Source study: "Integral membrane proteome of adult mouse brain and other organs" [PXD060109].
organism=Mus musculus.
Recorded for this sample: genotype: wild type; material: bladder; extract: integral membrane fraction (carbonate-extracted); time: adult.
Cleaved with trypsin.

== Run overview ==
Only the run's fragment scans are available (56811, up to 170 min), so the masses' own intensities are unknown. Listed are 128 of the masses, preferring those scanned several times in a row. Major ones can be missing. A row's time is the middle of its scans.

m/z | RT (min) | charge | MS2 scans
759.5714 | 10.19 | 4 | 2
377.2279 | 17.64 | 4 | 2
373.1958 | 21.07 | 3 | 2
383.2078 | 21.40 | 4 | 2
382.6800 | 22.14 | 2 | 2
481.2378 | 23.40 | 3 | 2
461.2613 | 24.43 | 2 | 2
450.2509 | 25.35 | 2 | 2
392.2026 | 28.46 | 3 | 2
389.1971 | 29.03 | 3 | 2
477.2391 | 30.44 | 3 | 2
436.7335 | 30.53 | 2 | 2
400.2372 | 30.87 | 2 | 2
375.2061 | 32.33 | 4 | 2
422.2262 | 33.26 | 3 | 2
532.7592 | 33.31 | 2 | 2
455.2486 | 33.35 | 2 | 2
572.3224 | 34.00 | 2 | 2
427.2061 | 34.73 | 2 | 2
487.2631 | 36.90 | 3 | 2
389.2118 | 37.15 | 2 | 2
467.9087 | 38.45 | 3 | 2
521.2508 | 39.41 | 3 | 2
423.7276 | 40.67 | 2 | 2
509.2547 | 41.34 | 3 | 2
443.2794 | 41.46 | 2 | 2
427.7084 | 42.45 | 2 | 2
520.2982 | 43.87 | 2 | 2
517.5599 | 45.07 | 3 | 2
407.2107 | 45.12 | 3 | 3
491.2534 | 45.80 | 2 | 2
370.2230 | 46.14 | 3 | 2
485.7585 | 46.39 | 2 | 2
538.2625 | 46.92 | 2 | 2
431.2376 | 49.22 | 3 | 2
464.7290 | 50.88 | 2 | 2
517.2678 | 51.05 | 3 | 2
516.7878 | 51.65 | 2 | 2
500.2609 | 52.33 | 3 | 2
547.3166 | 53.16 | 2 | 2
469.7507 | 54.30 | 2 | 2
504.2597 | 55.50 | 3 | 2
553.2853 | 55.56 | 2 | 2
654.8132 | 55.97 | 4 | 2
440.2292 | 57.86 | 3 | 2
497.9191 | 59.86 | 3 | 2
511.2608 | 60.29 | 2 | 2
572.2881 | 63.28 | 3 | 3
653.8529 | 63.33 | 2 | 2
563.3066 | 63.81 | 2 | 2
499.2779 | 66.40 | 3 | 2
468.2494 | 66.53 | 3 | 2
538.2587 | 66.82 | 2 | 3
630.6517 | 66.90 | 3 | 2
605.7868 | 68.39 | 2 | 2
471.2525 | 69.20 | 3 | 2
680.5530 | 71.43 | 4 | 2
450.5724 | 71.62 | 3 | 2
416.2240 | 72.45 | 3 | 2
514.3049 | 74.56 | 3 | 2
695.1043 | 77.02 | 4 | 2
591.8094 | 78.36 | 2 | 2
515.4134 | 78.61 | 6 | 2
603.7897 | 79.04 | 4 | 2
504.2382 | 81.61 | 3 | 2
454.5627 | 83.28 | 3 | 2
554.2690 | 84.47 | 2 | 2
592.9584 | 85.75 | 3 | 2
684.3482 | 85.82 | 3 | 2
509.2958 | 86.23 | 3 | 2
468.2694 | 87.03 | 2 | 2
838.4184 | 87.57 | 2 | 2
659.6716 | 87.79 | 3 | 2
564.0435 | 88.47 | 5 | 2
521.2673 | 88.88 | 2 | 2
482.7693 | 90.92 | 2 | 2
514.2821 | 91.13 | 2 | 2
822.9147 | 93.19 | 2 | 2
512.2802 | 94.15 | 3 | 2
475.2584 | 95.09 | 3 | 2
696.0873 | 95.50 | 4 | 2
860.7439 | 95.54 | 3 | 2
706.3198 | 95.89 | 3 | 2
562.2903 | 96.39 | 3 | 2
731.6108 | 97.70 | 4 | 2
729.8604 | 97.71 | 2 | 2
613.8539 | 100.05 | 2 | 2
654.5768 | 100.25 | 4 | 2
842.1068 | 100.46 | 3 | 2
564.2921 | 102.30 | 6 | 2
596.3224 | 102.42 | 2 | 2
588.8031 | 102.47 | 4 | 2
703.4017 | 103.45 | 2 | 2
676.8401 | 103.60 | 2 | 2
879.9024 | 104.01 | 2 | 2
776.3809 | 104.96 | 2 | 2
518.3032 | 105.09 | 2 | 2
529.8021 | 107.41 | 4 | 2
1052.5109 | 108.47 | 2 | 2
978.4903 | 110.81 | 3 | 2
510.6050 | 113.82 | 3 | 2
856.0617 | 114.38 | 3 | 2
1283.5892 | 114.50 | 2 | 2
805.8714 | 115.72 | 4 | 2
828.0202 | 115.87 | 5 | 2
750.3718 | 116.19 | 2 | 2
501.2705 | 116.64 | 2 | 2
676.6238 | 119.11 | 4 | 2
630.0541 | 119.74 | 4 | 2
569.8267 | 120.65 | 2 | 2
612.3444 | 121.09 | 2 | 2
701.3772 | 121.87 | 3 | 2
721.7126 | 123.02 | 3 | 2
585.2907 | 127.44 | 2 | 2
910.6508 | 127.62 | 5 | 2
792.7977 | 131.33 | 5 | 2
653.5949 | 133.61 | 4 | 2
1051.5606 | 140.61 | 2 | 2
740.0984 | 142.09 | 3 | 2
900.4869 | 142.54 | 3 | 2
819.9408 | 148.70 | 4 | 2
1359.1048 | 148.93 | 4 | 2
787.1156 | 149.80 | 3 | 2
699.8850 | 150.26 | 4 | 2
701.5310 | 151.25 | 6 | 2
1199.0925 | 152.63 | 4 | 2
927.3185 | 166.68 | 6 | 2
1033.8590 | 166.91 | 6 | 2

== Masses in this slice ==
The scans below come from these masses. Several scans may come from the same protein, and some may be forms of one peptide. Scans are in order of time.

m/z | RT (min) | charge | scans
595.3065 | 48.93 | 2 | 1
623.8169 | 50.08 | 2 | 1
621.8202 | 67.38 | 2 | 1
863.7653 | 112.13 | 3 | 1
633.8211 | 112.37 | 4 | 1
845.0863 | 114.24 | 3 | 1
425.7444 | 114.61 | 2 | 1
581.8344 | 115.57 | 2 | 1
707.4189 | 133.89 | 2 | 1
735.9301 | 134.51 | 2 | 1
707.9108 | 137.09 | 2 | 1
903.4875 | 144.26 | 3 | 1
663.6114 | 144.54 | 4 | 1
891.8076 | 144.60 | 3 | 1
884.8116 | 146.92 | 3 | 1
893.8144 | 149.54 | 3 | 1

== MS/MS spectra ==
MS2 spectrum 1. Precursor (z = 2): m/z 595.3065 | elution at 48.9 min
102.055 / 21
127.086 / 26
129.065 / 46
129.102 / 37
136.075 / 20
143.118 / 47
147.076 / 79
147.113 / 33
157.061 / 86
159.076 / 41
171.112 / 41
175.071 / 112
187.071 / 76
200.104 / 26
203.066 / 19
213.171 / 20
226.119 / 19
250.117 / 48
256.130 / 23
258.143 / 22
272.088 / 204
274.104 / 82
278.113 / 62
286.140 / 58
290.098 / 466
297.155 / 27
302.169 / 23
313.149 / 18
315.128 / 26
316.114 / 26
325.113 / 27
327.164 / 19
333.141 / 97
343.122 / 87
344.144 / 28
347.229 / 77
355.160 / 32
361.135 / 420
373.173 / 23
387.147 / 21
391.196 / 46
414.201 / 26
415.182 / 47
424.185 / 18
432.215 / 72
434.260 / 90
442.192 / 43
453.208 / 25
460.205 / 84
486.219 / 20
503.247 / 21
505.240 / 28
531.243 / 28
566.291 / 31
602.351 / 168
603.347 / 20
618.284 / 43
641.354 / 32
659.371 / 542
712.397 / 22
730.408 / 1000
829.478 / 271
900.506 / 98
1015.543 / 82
Candidates, best first: {"SSDAVAGPASSLK": "99%"}
Labelled peaks: 129.065 -> int(AG), 129.102 -> y1-H2O, 143.118 -> int(AV-CO), 147.076 -> a2, 147.113 -> y1, 157.061 -> b2-H2O, 159.076 -> int(AS), 171.112 -> int(AV), 175.071 -> b2, 187.071 -> int(DA), 203.066 -> int(SD), 226.119 -> int(AGP), 256.130 -> int(PAS), 272.088 -> b3-H2O, 274.104 -> int(SDA), 286.140 -> int(DAV), 290.098 -> b3, 297.155 -> int(AGPA), 313.149 -> int(GPAS), 333.141 -> a4, 343.122 -> b4-H2O, 347.229 -> y3, 361.135 -> b4, 373.173 -> int(SDAV), 434.260 -> y4, 442.192 -> b5-H2O, 460.205 -> b5, 503.247 -> a6, 531.243 -> b6, 602.351 -> y6, 659.371 -> y7, 712.397 -> y8-H2O, 730.408 -> y8, 829.478 -> y9, 900.506 -> y10, 1015.543 -> y11

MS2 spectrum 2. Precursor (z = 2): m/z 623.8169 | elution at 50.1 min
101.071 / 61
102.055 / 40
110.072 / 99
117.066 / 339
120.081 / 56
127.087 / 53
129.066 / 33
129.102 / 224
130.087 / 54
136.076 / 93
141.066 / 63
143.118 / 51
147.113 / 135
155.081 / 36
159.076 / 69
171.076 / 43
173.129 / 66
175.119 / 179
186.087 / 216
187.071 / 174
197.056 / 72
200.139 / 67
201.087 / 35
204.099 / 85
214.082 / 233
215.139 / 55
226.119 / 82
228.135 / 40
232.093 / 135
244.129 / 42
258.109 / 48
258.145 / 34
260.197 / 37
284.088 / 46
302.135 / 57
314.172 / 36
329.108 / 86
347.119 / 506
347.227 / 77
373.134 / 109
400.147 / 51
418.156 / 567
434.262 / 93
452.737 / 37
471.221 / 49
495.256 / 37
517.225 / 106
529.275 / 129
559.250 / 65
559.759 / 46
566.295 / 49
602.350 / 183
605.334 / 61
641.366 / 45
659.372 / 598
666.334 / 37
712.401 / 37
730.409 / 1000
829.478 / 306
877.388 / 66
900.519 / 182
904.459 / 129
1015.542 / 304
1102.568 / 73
Compared with scan 1, this peptide measures about 57.02 Da heavier. Recurring here: scan 1's y3, y4, y6, y7, y8, y9, y10 and y11. Moved by the same mass: scan 1's b2 to 232.093, b3 to 347.119, b4 to 418.156, b5 to 517.225.
Candidates, best first: {"(cam)-SSDAVAGPASSLK": "85%"}
Labelled peaks: 101.071 -> int(AG-CO), 117.066 -> a1, 127.087 -> int(GP-CO), 129.066 -> int(AG), 129.102 -> y1-H2O, 130.087 -> y1-NH3, 141.066 -> int(AS-H2O), 147.113 -> y1, 155.081 -> int(GP), 159.076 -> int(AS), 187.071 -> int(DA), 204.099 -> a2, 214.082 -> b2-H2O, 226.119 -> int(AGP), 228.135 -> int(VAG), 232.093 -> b2, 260.197 -> y2, 329.108 -> b3-H2O, 347.119 -> b3, 347.227 -> y3, 400.147 -> b4-H2O, 418.156 -> b4, 434.262 -> y4, 517.225 -> b5, 602.350 -> y6, 641.366 -> y7-H2O, 659.372 -> y7, 712.401 -> y8-H2O, 730.409 -> y8, 829.478 -> y9, 900.519 -> y10, 1015.542 -> y11, 1102.568 -> y12

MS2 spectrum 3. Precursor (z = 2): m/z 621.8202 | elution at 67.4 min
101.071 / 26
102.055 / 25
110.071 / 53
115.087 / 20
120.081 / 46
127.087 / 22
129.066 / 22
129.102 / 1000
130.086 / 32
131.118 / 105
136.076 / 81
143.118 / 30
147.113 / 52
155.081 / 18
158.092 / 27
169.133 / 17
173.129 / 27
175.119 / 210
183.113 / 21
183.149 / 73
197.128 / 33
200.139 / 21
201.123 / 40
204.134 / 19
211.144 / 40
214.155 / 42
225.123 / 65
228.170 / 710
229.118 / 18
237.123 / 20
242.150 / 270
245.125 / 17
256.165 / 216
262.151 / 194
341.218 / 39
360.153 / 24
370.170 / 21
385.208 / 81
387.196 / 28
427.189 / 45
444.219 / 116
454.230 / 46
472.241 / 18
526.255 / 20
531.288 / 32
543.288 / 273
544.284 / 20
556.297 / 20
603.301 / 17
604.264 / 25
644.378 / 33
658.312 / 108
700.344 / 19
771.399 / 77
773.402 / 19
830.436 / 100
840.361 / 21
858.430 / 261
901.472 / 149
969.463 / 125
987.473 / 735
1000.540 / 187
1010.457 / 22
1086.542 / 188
Candidates, best first: {"(cam)-VVESLDVGPDR": "85%"}
Labelled peaks: 102.055 -> Imm-E, 127.087 -> int(GP-CO), 129.102 -> a1, 155.081 -> int(GP), 158.092 -> y1-NH3, 173.129 -> int(SL-CO), 175.119 -> y1, 183.113 -> int(SL-H2O), 201.123 -> int(SL), 228.170 -> a2, 229.118 -> int(VE), 256.165 -> b2, 370.170 -> y3-NH3, 385.208 -> b3, 387.196 -> y3, 427.189 -> y4-NH3, 444.219 -> y4, 454.230 -> b4-H2O, 472.241 -> b4, 543.288 -> y5, 658.312 -> y6, 700.344 -> b6, 771.399 -> y7, 858.430 -> y8, 969.463 -> y9-H2O, 987.473 -> y9, 1086.542 -> y10

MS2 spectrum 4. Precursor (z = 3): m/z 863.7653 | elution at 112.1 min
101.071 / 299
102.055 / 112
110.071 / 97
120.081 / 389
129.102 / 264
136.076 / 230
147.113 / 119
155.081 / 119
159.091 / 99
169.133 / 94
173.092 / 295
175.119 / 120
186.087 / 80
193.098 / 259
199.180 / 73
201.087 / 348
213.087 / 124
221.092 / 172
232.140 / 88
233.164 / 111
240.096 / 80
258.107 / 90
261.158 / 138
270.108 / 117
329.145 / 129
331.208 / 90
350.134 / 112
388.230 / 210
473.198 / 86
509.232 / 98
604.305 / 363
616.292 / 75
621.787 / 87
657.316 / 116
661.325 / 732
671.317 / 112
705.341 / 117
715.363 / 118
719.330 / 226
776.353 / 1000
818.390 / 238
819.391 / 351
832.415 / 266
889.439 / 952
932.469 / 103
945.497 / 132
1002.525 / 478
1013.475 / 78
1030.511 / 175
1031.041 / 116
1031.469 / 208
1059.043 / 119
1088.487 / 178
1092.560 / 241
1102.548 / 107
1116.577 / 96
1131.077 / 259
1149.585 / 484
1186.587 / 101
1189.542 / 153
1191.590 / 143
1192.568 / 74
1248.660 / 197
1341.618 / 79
Candidates, best first: {"AEQGSGPVSGEKDVVFLIDGSE(cam)GVR": "45%", "AEQGSGPVSGEKDVVFLID(cam)GSEGVR": "10%"}
The doubt is over which residue is modified.
Labelled peaks for the leading candidate: 101.071 -> Imm-Q, 102.055 -> Imm-E, 120.081 -> Imm-F, 155.081 -> int(GP), 173.092 -> a2, 175.119 -> y1, 186.087 -> int(QG), 201.087 -> b2, 233.164 -> int(FL-CO), 240.096 -> int(EQ-H2O), 258.107 -> int(EQ), 261.158 -> int(FL), 329.145 -> b3, 331.208 -> y3, 473.198 -> b5, 604.305 -> y5, 621.787 -> b13++, 661.325 -> y6, 671.317 -> b14++, 776.353 -> y7, 889.439 -> y8, 932.469 -> y17++, 1002.525 -> y9, 1059.043 -> y20++, 1102.548 -> y21++, 1131.077 -> y22++, 1149.585 -> y10, 1186.587 -> y23-NH3++, 1248.660 -> y11, 1341.618 -> b14

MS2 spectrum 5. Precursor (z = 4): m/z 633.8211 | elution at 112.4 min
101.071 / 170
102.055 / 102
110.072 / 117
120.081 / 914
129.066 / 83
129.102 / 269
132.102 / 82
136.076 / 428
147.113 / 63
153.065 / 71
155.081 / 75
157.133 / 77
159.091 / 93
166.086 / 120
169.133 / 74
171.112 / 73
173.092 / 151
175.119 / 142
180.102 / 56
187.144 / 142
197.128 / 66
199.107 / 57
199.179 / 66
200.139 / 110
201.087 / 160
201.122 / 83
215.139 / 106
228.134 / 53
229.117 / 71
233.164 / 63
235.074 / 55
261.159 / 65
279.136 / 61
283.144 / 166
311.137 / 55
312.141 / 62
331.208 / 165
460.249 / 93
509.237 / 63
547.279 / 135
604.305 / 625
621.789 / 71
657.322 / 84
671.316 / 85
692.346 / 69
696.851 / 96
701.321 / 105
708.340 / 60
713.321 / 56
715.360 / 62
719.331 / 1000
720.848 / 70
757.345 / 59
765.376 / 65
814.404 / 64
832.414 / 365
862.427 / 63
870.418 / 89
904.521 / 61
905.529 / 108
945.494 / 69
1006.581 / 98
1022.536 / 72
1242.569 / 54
Candidates, best first: {"AEQGSGPVSGEKDVVFLIDGSEGVR": "99%"}
Labelled peaks: 101.071 -> Imm-Q, 102.055 -> Imm-E, 120.081 -> Imm-F, 155.081 -> int(GP), 169.133 -> int(PV-CO), 173.092 -> a2, 175.119 -> y1, 197.128 -> int(PV), 201.087 -> b2, 201.122 -> int(ID-CO), 229.117 -> int(ID), 233.164 -> int(FL-CO), 261.159 -> int(FL), 311.137 -> b3-H2O, 331.208 -> y3, 460.249 -> y4, 547.279 -> y5, 604.305 -> y6, 621.789 -> b13++, 671.316 -> b14++, 701.321 -> y7-H2O, 708.340 -> b8-H2O, 719.331 -> y7, 720.848 -> b15++, 814.404 -> y8-H2O, 832.414 -> y8, 945.494 -> y9, 1242.569 -> b13

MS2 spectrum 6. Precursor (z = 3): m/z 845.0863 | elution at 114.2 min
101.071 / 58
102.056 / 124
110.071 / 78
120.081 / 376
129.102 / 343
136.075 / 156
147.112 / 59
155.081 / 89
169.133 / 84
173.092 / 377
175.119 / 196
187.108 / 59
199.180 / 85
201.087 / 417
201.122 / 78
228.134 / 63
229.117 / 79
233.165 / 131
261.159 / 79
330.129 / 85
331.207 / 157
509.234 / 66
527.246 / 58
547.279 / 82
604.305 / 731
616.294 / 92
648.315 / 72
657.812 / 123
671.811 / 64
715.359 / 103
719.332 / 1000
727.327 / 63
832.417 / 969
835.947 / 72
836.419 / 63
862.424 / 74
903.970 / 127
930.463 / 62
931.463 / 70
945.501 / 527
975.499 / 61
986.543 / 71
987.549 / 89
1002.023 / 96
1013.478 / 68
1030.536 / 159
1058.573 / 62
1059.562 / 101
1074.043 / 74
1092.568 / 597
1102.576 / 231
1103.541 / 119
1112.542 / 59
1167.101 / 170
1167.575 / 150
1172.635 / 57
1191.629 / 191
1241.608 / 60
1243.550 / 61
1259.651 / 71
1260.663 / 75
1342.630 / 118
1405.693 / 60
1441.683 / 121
Relative to scan 5, the neutral mass is about 0.98 Da heavier. The peaks in common include scan 5's b2, y1, y3, y5, y6, y7, y8 and y9. Shifted by that mass, divided by the ion's charge: that scan's b13 to 1243.550, b14++ to 671.811.
Candidates, best first: {"AEQ(deam)GSGPVSGEKDVVFLIDGSEGVR": "99%"}
Labelled peaks: 102.056 -> Imm-E, 120.081 -> Imm-F, 155.081 -> int(GP), 173.092 -> a2, 175.119 -> y1, 187.108 -> int(VS), 201.087 -> b2, 201.122 -> int(ID-CO), 229.117 -> int(ID), 233.165 -> int(FL-CO), 261.159 -> int(FL), 330.129 -> b3, 331.207 -> y3, 547.279 -> y5, 604.305 -> y6, 671.811 -> b14++, 719.332 -> y7, 727.327 -> b8, 832.417 -> y8, 903.970 -> y17++, 945.501 -> y9, 1002.023 -> y19++, 1030.536 -> y20++, 1074.043 -> y21++, 1092.568 -> y10, 1102.576 -> y22++, 1191.629 -> y11, 1243.550 -> b13, 1441.683 -> b15

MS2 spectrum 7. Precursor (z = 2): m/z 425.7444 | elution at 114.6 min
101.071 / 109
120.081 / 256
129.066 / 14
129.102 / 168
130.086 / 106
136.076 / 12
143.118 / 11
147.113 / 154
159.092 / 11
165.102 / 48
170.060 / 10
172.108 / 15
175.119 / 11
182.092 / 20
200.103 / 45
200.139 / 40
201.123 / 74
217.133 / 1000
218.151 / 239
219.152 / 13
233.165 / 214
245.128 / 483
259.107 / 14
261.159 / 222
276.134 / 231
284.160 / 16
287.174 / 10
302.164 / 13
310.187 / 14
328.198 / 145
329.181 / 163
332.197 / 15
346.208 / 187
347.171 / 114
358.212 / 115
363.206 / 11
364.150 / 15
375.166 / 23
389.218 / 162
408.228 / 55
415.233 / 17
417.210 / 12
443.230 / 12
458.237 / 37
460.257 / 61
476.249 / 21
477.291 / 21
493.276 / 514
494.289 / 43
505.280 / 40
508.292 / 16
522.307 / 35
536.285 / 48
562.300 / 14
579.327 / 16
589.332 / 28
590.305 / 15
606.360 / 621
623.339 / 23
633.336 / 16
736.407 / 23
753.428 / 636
Candidates, best first: {"PFIFQAK": "99%"}
Labelled peaks: 101.071 -> Imm-Q, 120.081 -> Imm-F, 129.102 -> y1-H2O, 130.086 -> y1-NH3, 147.113 -> y1, 172.108 -> int(QA-CO), 200.103 -> int(QA), 200.139 -> y2-H2O, 201.123 -> y2-NH3, 217.133 -> a2, 218.151 -> y2, 233.165 -> int(FI-CO), 245.128 -> b2, 261.159 -> int(FI), 276.134 -> int(FQ), 328.198 -> y3-H2O, 329.181 -> y3-NH3, 346.208 -> y3, 347.171 -> int(FQA), 358.212 -> b3, 389.218 -> int(IFQ), 408.228 -> int(FIF), 460.257 -> int(IFQA), 476.249 -> y4-NH3, 493.276 -> y4, 505.280 -> b4, 536.285 -> int(FIFQ), 589.332 -> y5-NH3, 606.360 -> y5, 633.336 -> b5, 736.407 -> y6-NH3, 753.428 -> y6

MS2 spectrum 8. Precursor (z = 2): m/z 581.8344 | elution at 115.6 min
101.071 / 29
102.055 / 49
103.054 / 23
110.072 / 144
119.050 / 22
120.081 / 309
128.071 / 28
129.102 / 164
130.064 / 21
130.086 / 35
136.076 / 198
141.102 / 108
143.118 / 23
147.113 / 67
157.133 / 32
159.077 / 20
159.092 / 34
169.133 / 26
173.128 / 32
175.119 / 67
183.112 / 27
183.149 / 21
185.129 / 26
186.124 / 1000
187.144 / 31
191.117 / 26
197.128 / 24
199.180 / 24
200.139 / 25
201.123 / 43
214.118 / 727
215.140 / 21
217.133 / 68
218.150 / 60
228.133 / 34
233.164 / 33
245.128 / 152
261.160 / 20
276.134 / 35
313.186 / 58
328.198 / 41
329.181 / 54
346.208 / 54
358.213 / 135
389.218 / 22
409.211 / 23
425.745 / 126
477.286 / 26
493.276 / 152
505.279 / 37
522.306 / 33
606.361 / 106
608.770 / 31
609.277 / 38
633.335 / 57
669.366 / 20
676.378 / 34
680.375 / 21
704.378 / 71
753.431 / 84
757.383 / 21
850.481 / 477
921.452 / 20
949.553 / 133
Relative to scan 7, the neutral mass is about 312.18 Da heavier. Shared peaks include scan 7's y1, y2, y3, y4, y5 and y6.
Candidates, best first: {"(cam)-GVVPFIFQAK": "70%"}
Labelled peaks: 101.071 -> Imm-Q, 120.081 -> Imm-F, 129.102 -> y1-H2O, 130.086 -> y1-NH3, 147.113 -> y1, 169.133 -> int(VP-CO), 186.124 -> a2, 197.128 -> int(VP), 200.139 -> y2-H2O, 201.123 -> y2-NH3, 214.118 -> b2, 217.133 -> int(PF-CO), 218.150 -> y2, 233.164 -> int(FI-CO), 245.128 -> int(PF), 261.160 -> int(FI), 276.134 -> int(FQ), 313.186 -> b3, 328.198 -> y3-H2O, 329.181 -> y3-NH3, 346.208 -> y3, 358.213 -> int(PFI), 389.218 -> int(IFQ), 425.745 -> y7++, 493.276 -> y4, 505.279 -> int(PFIF), 606.361 -> y5, 633.335 -> int(PFIFQ), 704.378 -> int(PFIFQA), 753.431 -> y6, 850.481 -> y7, 949.553 -> y8

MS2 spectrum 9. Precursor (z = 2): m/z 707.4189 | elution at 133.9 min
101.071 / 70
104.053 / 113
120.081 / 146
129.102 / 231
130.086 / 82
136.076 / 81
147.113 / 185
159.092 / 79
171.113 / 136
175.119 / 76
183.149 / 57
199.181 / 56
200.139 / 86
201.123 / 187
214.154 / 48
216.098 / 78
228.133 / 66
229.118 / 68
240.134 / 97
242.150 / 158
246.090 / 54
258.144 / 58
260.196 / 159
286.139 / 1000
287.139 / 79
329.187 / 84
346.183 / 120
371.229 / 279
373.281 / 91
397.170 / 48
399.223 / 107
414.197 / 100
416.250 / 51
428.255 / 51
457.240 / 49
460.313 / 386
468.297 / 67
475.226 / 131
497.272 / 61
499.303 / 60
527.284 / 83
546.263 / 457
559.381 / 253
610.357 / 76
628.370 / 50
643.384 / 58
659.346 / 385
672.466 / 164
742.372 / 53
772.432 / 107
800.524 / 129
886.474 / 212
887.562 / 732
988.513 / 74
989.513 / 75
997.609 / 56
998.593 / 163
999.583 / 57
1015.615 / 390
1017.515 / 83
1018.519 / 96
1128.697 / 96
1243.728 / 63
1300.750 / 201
Candidates, best first: {"IGDLQSQIVSLLK": "99%"}
Labelled peaks: 101.071 -> Imm-Q, 129.102 -> y1-H2O, 130.086 -> y1-NH3, 147.113 -> y1, 171.113 -> b2, 201.123 -> int(SL), 214.154 -> int(LQ-CO), 216.098 -> int(QS), 229.118 -> int(DL), 242.150 -> int(LQ), 258.144 -> a3, 260.196 -> y2, 286.139 -> b3, 371.229 -> a4, 373.281 -> y3, 399.223 -> b4, 414.197 -> int(GDLQ), 457.240 -> int(LQSQ), 460.313 -> y4, 499.303 -> y9-H2O++, 527.284 -> b5, 559.381 -> y5, 672.466 -> y6, 742.372 -> b7, 800.524 -> y7, 887.562 -> y8, 997.609 -> y9-H2O, 998.593 -> y9-NH3, 1015.615 -> y9, 1128.697 -> y10, 1243.728 -> y11, 1300.750 -> y12
Probable co-eluting peptide: EKFSPLTANLMNLLAENGR [z=3] - 175.119 -> y1, 346.183 -> y3, 475.226 -> y4, 546.263 -> y5, 659.346 -> y6, 772.432 -> y7, 886.474 -> y8, 988.513 -> b9, 1017.515 -> y9

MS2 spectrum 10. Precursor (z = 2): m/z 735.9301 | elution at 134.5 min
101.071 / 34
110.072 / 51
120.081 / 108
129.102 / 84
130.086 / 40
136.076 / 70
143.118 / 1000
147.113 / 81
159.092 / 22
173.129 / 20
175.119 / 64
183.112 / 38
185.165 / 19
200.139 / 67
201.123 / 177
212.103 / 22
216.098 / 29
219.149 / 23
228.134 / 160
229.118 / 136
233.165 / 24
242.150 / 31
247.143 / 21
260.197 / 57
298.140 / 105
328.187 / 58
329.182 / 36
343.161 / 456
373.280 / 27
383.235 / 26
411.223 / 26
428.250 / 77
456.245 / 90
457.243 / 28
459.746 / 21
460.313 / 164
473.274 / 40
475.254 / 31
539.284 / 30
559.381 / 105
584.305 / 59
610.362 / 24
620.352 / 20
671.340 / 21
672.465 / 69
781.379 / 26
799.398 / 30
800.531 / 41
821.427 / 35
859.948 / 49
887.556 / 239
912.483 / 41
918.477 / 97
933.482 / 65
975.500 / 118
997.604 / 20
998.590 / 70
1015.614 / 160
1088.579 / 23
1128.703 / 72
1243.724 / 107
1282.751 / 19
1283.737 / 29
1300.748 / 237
Compared with scan 9, the neutral mass is about 57.02 Da heavier. Recurring here: scan 9's y5, y6, y7, y8, y9, y10, y11 and y12. Moved by the same mass: scan 9's b2 to 228.134, b3 to 343.161, b4 to 456.245, b5 to 584.305, b7 to 799.398.
Candidates, best first: {"(cam)-IGDLQSQIVSLLK": "85%"}
Labelled peaks: 101.071 -> Imm-Q, 129.102 -> y1-H2O, 130.086 -> y1-NH3, 143.118 -> a1, 147.113 -> y1, 173.129 -> int(SL-CO), 183.112 -> int(SL-H2O), 200.139 -> a2, 201.123 -> int(SL), 216.098 -> int(QS), 228.134 -> b2, 229.118 -> int(DL), 242.150 -> int(LQ), 260.197 -> y2, 329.182 -> int(LQS), 343.161 -> b3, 373.280 -> y3, 428.250 -> a4, 456.245 -> b4, 457.243 -> int(LQSQ), 460.313 -> y4, 559.381 -> y5, 584.305 -> b5, 671.340 -> b6, 672.465 -> y6, 781.379 -> b7-H2O, 799.398 -> b7, 800.531 -> y7, 887.556 -> y8, 912.483 -> b8, 997.604 -> y9-H2O, 998.590 -> y9-NH3, 1015.614 -> y9, 1128.703 -> y10, 1243.724 -> y11, 1300.748 -> y12

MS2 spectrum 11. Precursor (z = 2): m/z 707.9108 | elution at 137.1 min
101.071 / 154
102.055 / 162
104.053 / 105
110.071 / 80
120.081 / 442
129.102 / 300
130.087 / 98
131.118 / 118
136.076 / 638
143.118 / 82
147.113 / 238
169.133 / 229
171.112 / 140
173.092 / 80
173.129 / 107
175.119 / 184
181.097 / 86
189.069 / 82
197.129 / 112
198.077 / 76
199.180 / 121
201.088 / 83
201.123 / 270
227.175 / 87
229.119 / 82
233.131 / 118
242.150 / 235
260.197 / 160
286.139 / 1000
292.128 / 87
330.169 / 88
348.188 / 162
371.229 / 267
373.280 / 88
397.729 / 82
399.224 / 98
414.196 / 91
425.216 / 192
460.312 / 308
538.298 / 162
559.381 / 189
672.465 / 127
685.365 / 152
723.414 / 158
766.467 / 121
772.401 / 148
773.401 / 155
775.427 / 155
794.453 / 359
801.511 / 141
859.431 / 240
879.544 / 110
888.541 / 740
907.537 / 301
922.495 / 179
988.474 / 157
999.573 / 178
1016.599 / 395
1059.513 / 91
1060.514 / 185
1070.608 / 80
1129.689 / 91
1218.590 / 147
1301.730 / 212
Relative to scan 9, the neutral mass is about 0.98 Da heavier. Shared peaks include that scan's b3, b4, y1, y2, y3, y4, y5 and y6. Moved by the same mass: scan 9's y7 to 801.511, y8 to 888.541, y9 to 1016.599, y10 to 1129.689, y12 to 1301.730.
Candidates, best first: {"IGDLQSQ(deam)IVSLLK": "99%"}
Labelled peaks: 101.071 -> Imm-Q, 129.102 -> y1-H2O, 130.087 -> y1-NH3, 143.118 -> a2, 147.113 -> y1, 171.112 -> b2, 260.197 -> y2, 286.139 -> b3, 371.229 -> a4, 373.280 -> y3, 399.224 -> b4, 414.196 -> int(GDLQ), 460.312 -> y4, 559.381 -> y5, 672.465 -> y6, 801.511 -> y7, 888.541 -> y8, 999.573 -> y9-NH3, 1016.599 -> y9, 1129.689 -> y10, 1301.730 -> y12

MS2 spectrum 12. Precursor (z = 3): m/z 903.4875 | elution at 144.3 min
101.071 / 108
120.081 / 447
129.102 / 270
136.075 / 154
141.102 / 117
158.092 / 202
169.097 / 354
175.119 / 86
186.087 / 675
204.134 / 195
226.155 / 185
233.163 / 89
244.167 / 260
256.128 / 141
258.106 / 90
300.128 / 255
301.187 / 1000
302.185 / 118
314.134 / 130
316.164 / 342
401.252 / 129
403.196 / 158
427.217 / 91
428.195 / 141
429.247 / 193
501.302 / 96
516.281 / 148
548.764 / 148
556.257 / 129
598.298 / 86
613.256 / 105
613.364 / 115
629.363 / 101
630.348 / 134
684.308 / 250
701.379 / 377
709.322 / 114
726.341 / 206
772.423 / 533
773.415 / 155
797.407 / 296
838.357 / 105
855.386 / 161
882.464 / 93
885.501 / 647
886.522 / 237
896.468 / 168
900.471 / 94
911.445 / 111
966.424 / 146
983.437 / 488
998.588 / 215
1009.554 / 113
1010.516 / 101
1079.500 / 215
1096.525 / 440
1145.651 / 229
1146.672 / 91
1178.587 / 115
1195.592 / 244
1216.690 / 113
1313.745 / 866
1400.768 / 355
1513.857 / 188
Candidates, best first: no peptide assigned

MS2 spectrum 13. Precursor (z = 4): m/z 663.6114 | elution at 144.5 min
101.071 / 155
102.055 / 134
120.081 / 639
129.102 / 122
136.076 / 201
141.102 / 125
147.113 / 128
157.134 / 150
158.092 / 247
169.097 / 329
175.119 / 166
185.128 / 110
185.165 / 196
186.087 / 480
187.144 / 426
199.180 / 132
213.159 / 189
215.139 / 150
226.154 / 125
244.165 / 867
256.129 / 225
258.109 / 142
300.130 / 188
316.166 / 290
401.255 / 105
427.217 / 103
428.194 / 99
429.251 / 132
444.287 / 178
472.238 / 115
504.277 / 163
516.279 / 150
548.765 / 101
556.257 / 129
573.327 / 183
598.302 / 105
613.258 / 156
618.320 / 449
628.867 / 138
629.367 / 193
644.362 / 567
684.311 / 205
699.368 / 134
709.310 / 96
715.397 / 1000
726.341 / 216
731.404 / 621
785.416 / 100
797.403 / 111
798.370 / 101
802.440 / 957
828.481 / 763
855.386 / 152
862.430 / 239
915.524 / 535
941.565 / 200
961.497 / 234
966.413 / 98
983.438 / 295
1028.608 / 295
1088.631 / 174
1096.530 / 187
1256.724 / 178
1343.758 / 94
Candidates, best first: {"NANPSELEQIVLSPAFILAAESLPK": "99%"}
Labelled peaks: 101.071 -> Imm-Q, 102.055 -> Imm-E, 120.081 -> Imm-F, 129.102 -> y1-H2O, 141.102 -> int(PA-CO), 147.113 -> y1, 157.134 -> int(LA-CO), 158.092 -> a2, 169.097 -> int(PA), 185.128 -> int(LA), 185.165 -> int(IV-CO), 186.087 -> b2, 213.159 -> int(IV), 226.154 -> y2-H2O, 244.165 -> y2, 256.129 -> int(SPA), 258.109 -> int(EQ), 300.130 -> b3, 316.166 -> int(PAF), 427.217 -> int(PSEL), 429.251 -> int(PAFI), 556.257 -> int(PSELE), 573.327 -> y5, 613.258 -> b6, 628.867 -> y12++, 629.367 -> y12++ iso1, 644.362 -> y6, 709.310 -> b7-NH3, 715.397 -> y7, 726.341 -> b7, 828.481 -> y8, 855.386 -> b8, 941.565 -> y9, 966.413 -> b9-NH3, 983.438 -> b9, 1088.631 -> y10, 1096.530 -> b10, 1256.724 -> y12, 1343.758 -> y13

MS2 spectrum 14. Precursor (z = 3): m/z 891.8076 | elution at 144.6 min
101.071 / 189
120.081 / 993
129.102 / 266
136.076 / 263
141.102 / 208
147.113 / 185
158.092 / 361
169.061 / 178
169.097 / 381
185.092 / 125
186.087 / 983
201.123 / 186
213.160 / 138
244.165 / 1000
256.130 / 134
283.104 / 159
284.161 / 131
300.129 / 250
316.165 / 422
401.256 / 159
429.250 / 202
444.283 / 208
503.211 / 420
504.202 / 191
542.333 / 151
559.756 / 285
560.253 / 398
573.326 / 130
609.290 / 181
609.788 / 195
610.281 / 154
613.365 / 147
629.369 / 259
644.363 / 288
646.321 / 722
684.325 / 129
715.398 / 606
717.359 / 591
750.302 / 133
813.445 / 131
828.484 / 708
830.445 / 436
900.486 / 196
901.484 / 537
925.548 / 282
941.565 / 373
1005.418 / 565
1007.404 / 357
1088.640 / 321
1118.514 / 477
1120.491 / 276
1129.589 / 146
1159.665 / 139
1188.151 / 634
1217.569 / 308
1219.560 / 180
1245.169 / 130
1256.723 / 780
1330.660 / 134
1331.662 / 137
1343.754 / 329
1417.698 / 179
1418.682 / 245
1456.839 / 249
Against scan 13, the neutral mass is about 21.98 Da heavier. The peaks in common include scan 13's y5, y6, y7, y8, y9, y10, y12 and y13. Moved by the same mass: scan 13's b9 to 1005.418, b10 to 1118.514.
Candidates, best first: {"NANPSELEQIVLSPAFILAAESLPK, carrying a sodium ion in place of a proton (+21.982 Da) at an undetermined site": "90%"}
Labelled peaks: 101.071 -> Imm-Q, 120.081 -> Imm-F, 129.102 -> y1-H2O, 141.102 -> int(PA-CO), 147.113 -> y1, 158.092 -> a2, 169.061 -> b2-NH3, 169.097 -> int(PA), 185.092 -> int(PS), 186.087 -> b2, 201.123 -> int(LS), 213.160 -> int(IV), 244.165 -> y2, 256.130 -> int(SPA), 283.104 -> b3-NH3, 300.129 -> b3, 316.165 -> int(PAF), 429.250 -> int(PAFI), 444.283 -> y4, 542.333 -> int(PAFIL), 573.326 -> y5, 644.363 -> y6, 715.398 -> y7, 828.484 -> y8, 941.565 -> y9, 1005.418 -> b9, 1088.640 -> y10, 1118.514 -> b10, 1159.665 -> y11, 1217.569 -> b11, 1256.723 -> y12, 1330.660 -> b12, 1331.662 -> b12 iso1, 1343.754 -> y13, 1417.698 -> b13, 1456.839 -> y14

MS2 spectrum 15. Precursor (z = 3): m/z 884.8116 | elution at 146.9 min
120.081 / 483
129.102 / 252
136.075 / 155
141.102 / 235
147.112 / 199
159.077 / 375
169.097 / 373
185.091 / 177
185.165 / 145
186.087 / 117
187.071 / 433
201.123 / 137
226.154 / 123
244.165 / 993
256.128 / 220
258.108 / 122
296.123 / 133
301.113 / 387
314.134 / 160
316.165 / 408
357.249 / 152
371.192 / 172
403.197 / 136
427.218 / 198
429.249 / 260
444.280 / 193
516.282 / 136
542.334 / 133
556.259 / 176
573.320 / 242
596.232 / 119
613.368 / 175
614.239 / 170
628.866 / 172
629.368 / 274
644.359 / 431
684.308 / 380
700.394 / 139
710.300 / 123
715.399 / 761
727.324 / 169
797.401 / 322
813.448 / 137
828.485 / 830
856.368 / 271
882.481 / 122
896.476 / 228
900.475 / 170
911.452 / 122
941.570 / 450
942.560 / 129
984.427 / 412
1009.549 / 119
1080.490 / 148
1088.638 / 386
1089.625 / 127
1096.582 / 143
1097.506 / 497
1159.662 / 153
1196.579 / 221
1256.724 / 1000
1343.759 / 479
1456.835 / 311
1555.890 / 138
Compared with scan 13, the neutral mass is about 1.00 Da heavier. Recurring here: that scan's y6, y7, y8, y9, y10, y12, y12++ and y13. Shifted by that mass: that scan's b6 to 614.239, b7 to 727.324, b8 to 856.368, b9 to 984.427, b10 to 1097.506.
Candidates, best first: {"NAN(deam)PSELEQIVLSPAFILAAESLPK": "65%", "N(deam)ANPSELEQIVLSPAFILAAESLPK": "30%"}
The doubt is over which residue is modified.
Labelled peaks for the leading candidate: 120.081 -> Imm-F, 129.102 -> y1-H2O, 141.102 -> int(PA-CO), 147.112 -> y1, 159.077 -> int(AN(deam)-CO), 169.097 -> int(PA), 185.091 -> int(PS), 186.087 -> b2, 187.071 -> int(AN(deam)), 201.123 -> int(LS), 226.154 -> y2-H2O, 244.165 -> y2, 256.128 -> int(SPA), 258.108 -> int(EQ), 296.123 -> int(PSE-H2O), 301.113 -> b3, 314.134 -> int(PSE), 316.165 -> int(PAF), 357.249 -> y3, 371.192 -> int(LEQ), 403.197 -> int(SPAF), 427.218 -> int(PSEL), 429.249 -> int(PAFI), 444.280 -> y4, 542.334 -> int(PAFIL), 556.259 -> int(PSELE), 573.320 -> y5, 596.232 -> b6-H2O, 613.368 -> int(PAFILA), 614.239 -> b6, 628.866 -> y12++, 644.359 -> y6, 710.300 -> b7-NH3, 715.399 -> y7, 727.324 -> b7, 828.485 -> y8, 856.368 -> b8, 941.570 -> y9, 984.427 -> b9, 1080.490 -> b10-NH3, 1088.638 -> y10, 1097.506 -> b10, 1159.662 -> y11, 1196.579 -> b11, 1256.724 -> y12, 1343.759 -> y13, 1456.835 -> y14, 1555.890 -> y15

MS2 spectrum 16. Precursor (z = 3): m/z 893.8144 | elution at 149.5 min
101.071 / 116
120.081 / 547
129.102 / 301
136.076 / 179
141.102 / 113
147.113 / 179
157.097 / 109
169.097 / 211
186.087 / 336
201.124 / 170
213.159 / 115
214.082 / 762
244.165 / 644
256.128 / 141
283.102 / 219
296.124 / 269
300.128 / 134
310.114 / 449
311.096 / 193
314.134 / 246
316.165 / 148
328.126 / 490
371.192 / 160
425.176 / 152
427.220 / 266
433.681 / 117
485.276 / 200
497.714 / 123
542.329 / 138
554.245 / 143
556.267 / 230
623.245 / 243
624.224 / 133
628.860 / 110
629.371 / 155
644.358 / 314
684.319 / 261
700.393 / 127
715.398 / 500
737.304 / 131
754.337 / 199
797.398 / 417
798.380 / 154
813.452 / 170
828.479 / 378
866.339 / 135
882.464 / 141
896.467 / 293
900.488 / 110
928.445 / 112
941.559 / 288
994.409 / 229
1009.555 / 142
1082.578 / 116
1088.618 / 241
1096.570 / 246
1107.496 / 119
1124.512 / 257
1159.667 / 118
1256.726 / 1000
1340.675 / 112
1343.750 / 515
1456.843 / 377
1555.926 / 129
Candidates, best first: {"(fo)-NANPSELEQIVLSPAFILAAESLPK": "30%", "NANPS(fo)ELEQIVLSPAFILAAESLPK": "5%"}
The doubt is over which residue is modified.
Labelled peaks for the leading candidate: 101.071 -> Imm-Q, 120.081 -> Imm-F, 129.102 -> y1-H2O, 141.102 -> int(PA-CO), 147.113 -> y1, 169.097 -> int(PA), 186.087 -> a2, 201.124 -> int(LS), 213.159 -> int(IV), 214.082 -> b2, 244.165 -> y2, 256.128 -> int(SPA), 296.124 -> int(PSE-H2O), 300.128 -> a3, 310.114 -> b3-H2O, 311.096 -> b3-NH3, 314.134 -> int(PSE), 316.165 -> int(PAF), 328.126 -> b3, 371.192 -> int(LEQ), 425.176 -> b4, 427.220 -> int(PSEL), 542.329 -> int(PAFIL), 623.245 -> b6-H2O, 624.224 -> b6-NH3, 628.860 -> y12++, 644.358 -> y6, 684.319 -> int(PSELEQ), 715.398 -> y7, 737.304 -> b7-NH3, 754.337 -> b7, 828.479 -> y8, 866.339 -> b8-NH3, 941.559 -> y9, 994.409 -> b9-NH3, 1088.618 -> y10, 1107.496 -> b10-NH3, 1124.512 -> b10, 1159.667 -> y11, 1256.726 -> y12, 1343.750 -> y13, 1456.843 -> y14, 1555.926 -> y15

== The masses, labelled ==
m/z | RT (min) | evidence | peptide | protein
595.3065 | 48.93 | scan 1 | SSDAVAGPASSLK | Col6a3
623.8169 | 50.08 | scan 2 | (cam)-SSDAVAGPASSLK | Col6a3
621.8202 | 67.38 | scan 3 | (cam)-VVESLDVGPDR | Col6a3
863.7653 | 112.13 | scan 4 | AEQGSGPVSGEKDVVFLIDGSE(cam)GVR (only a guess) | Col6a3, if the peptide is right
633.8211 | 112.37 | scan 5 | AEQGSGPVSGEKDVVFLIDGSEGVR | Col6a3
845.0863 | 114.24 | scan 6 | AEQ(deam)GSGPVSGEKDVVFLIDGSEGVR | Col6a3
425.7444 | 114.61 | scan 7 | PFIFQAK | Col6a3
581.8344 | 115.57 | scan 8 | (cam)-GVVPFIFQAK (uncertain) | Col6a3, if the peptide is right
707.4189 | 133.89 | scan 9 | IGDLQSQIVSLLK | Col6a3
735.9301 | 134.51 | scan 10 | (cam)-IGDLQSQIVSLLK | Col6a3
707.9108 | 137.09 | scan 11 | IGDLQSQ(deam)IVSLLK | Col6a3
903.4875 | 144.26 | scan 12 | unlabelled | -
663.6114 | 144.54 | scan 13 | NANPSELEQIVLSPAFILAAESLPK | Col6a3
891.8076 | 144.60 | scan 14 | NANPSELEQIVLSPAFILAAESLPK and a sodium ion in place of a proton (+21.982 Da), position not fixed by the fragments | Col6a3
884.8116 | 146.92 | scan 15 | NAN(deam)PSELEQIVLSPAFILAAESLPK (site uncertain) | Col6a3
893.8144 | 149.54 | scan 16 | (fo)-NANPSELEQIVLSPAFILAAESLPK (only a guess) | Col6a3, if the peptide is right

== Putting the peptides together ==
- Scans 1, 2, 3, 5, 6, 7, 9, 10, 11, 13, 14 and 15: 6 peptides of Collagen alpha-3(VI) chain (Col6a3, E9PWQ3). These scans cover residues 951-963, 969-1038 and 1051-1061 of its 3284 residues. Scans 4, 8 and 16 may belong here too.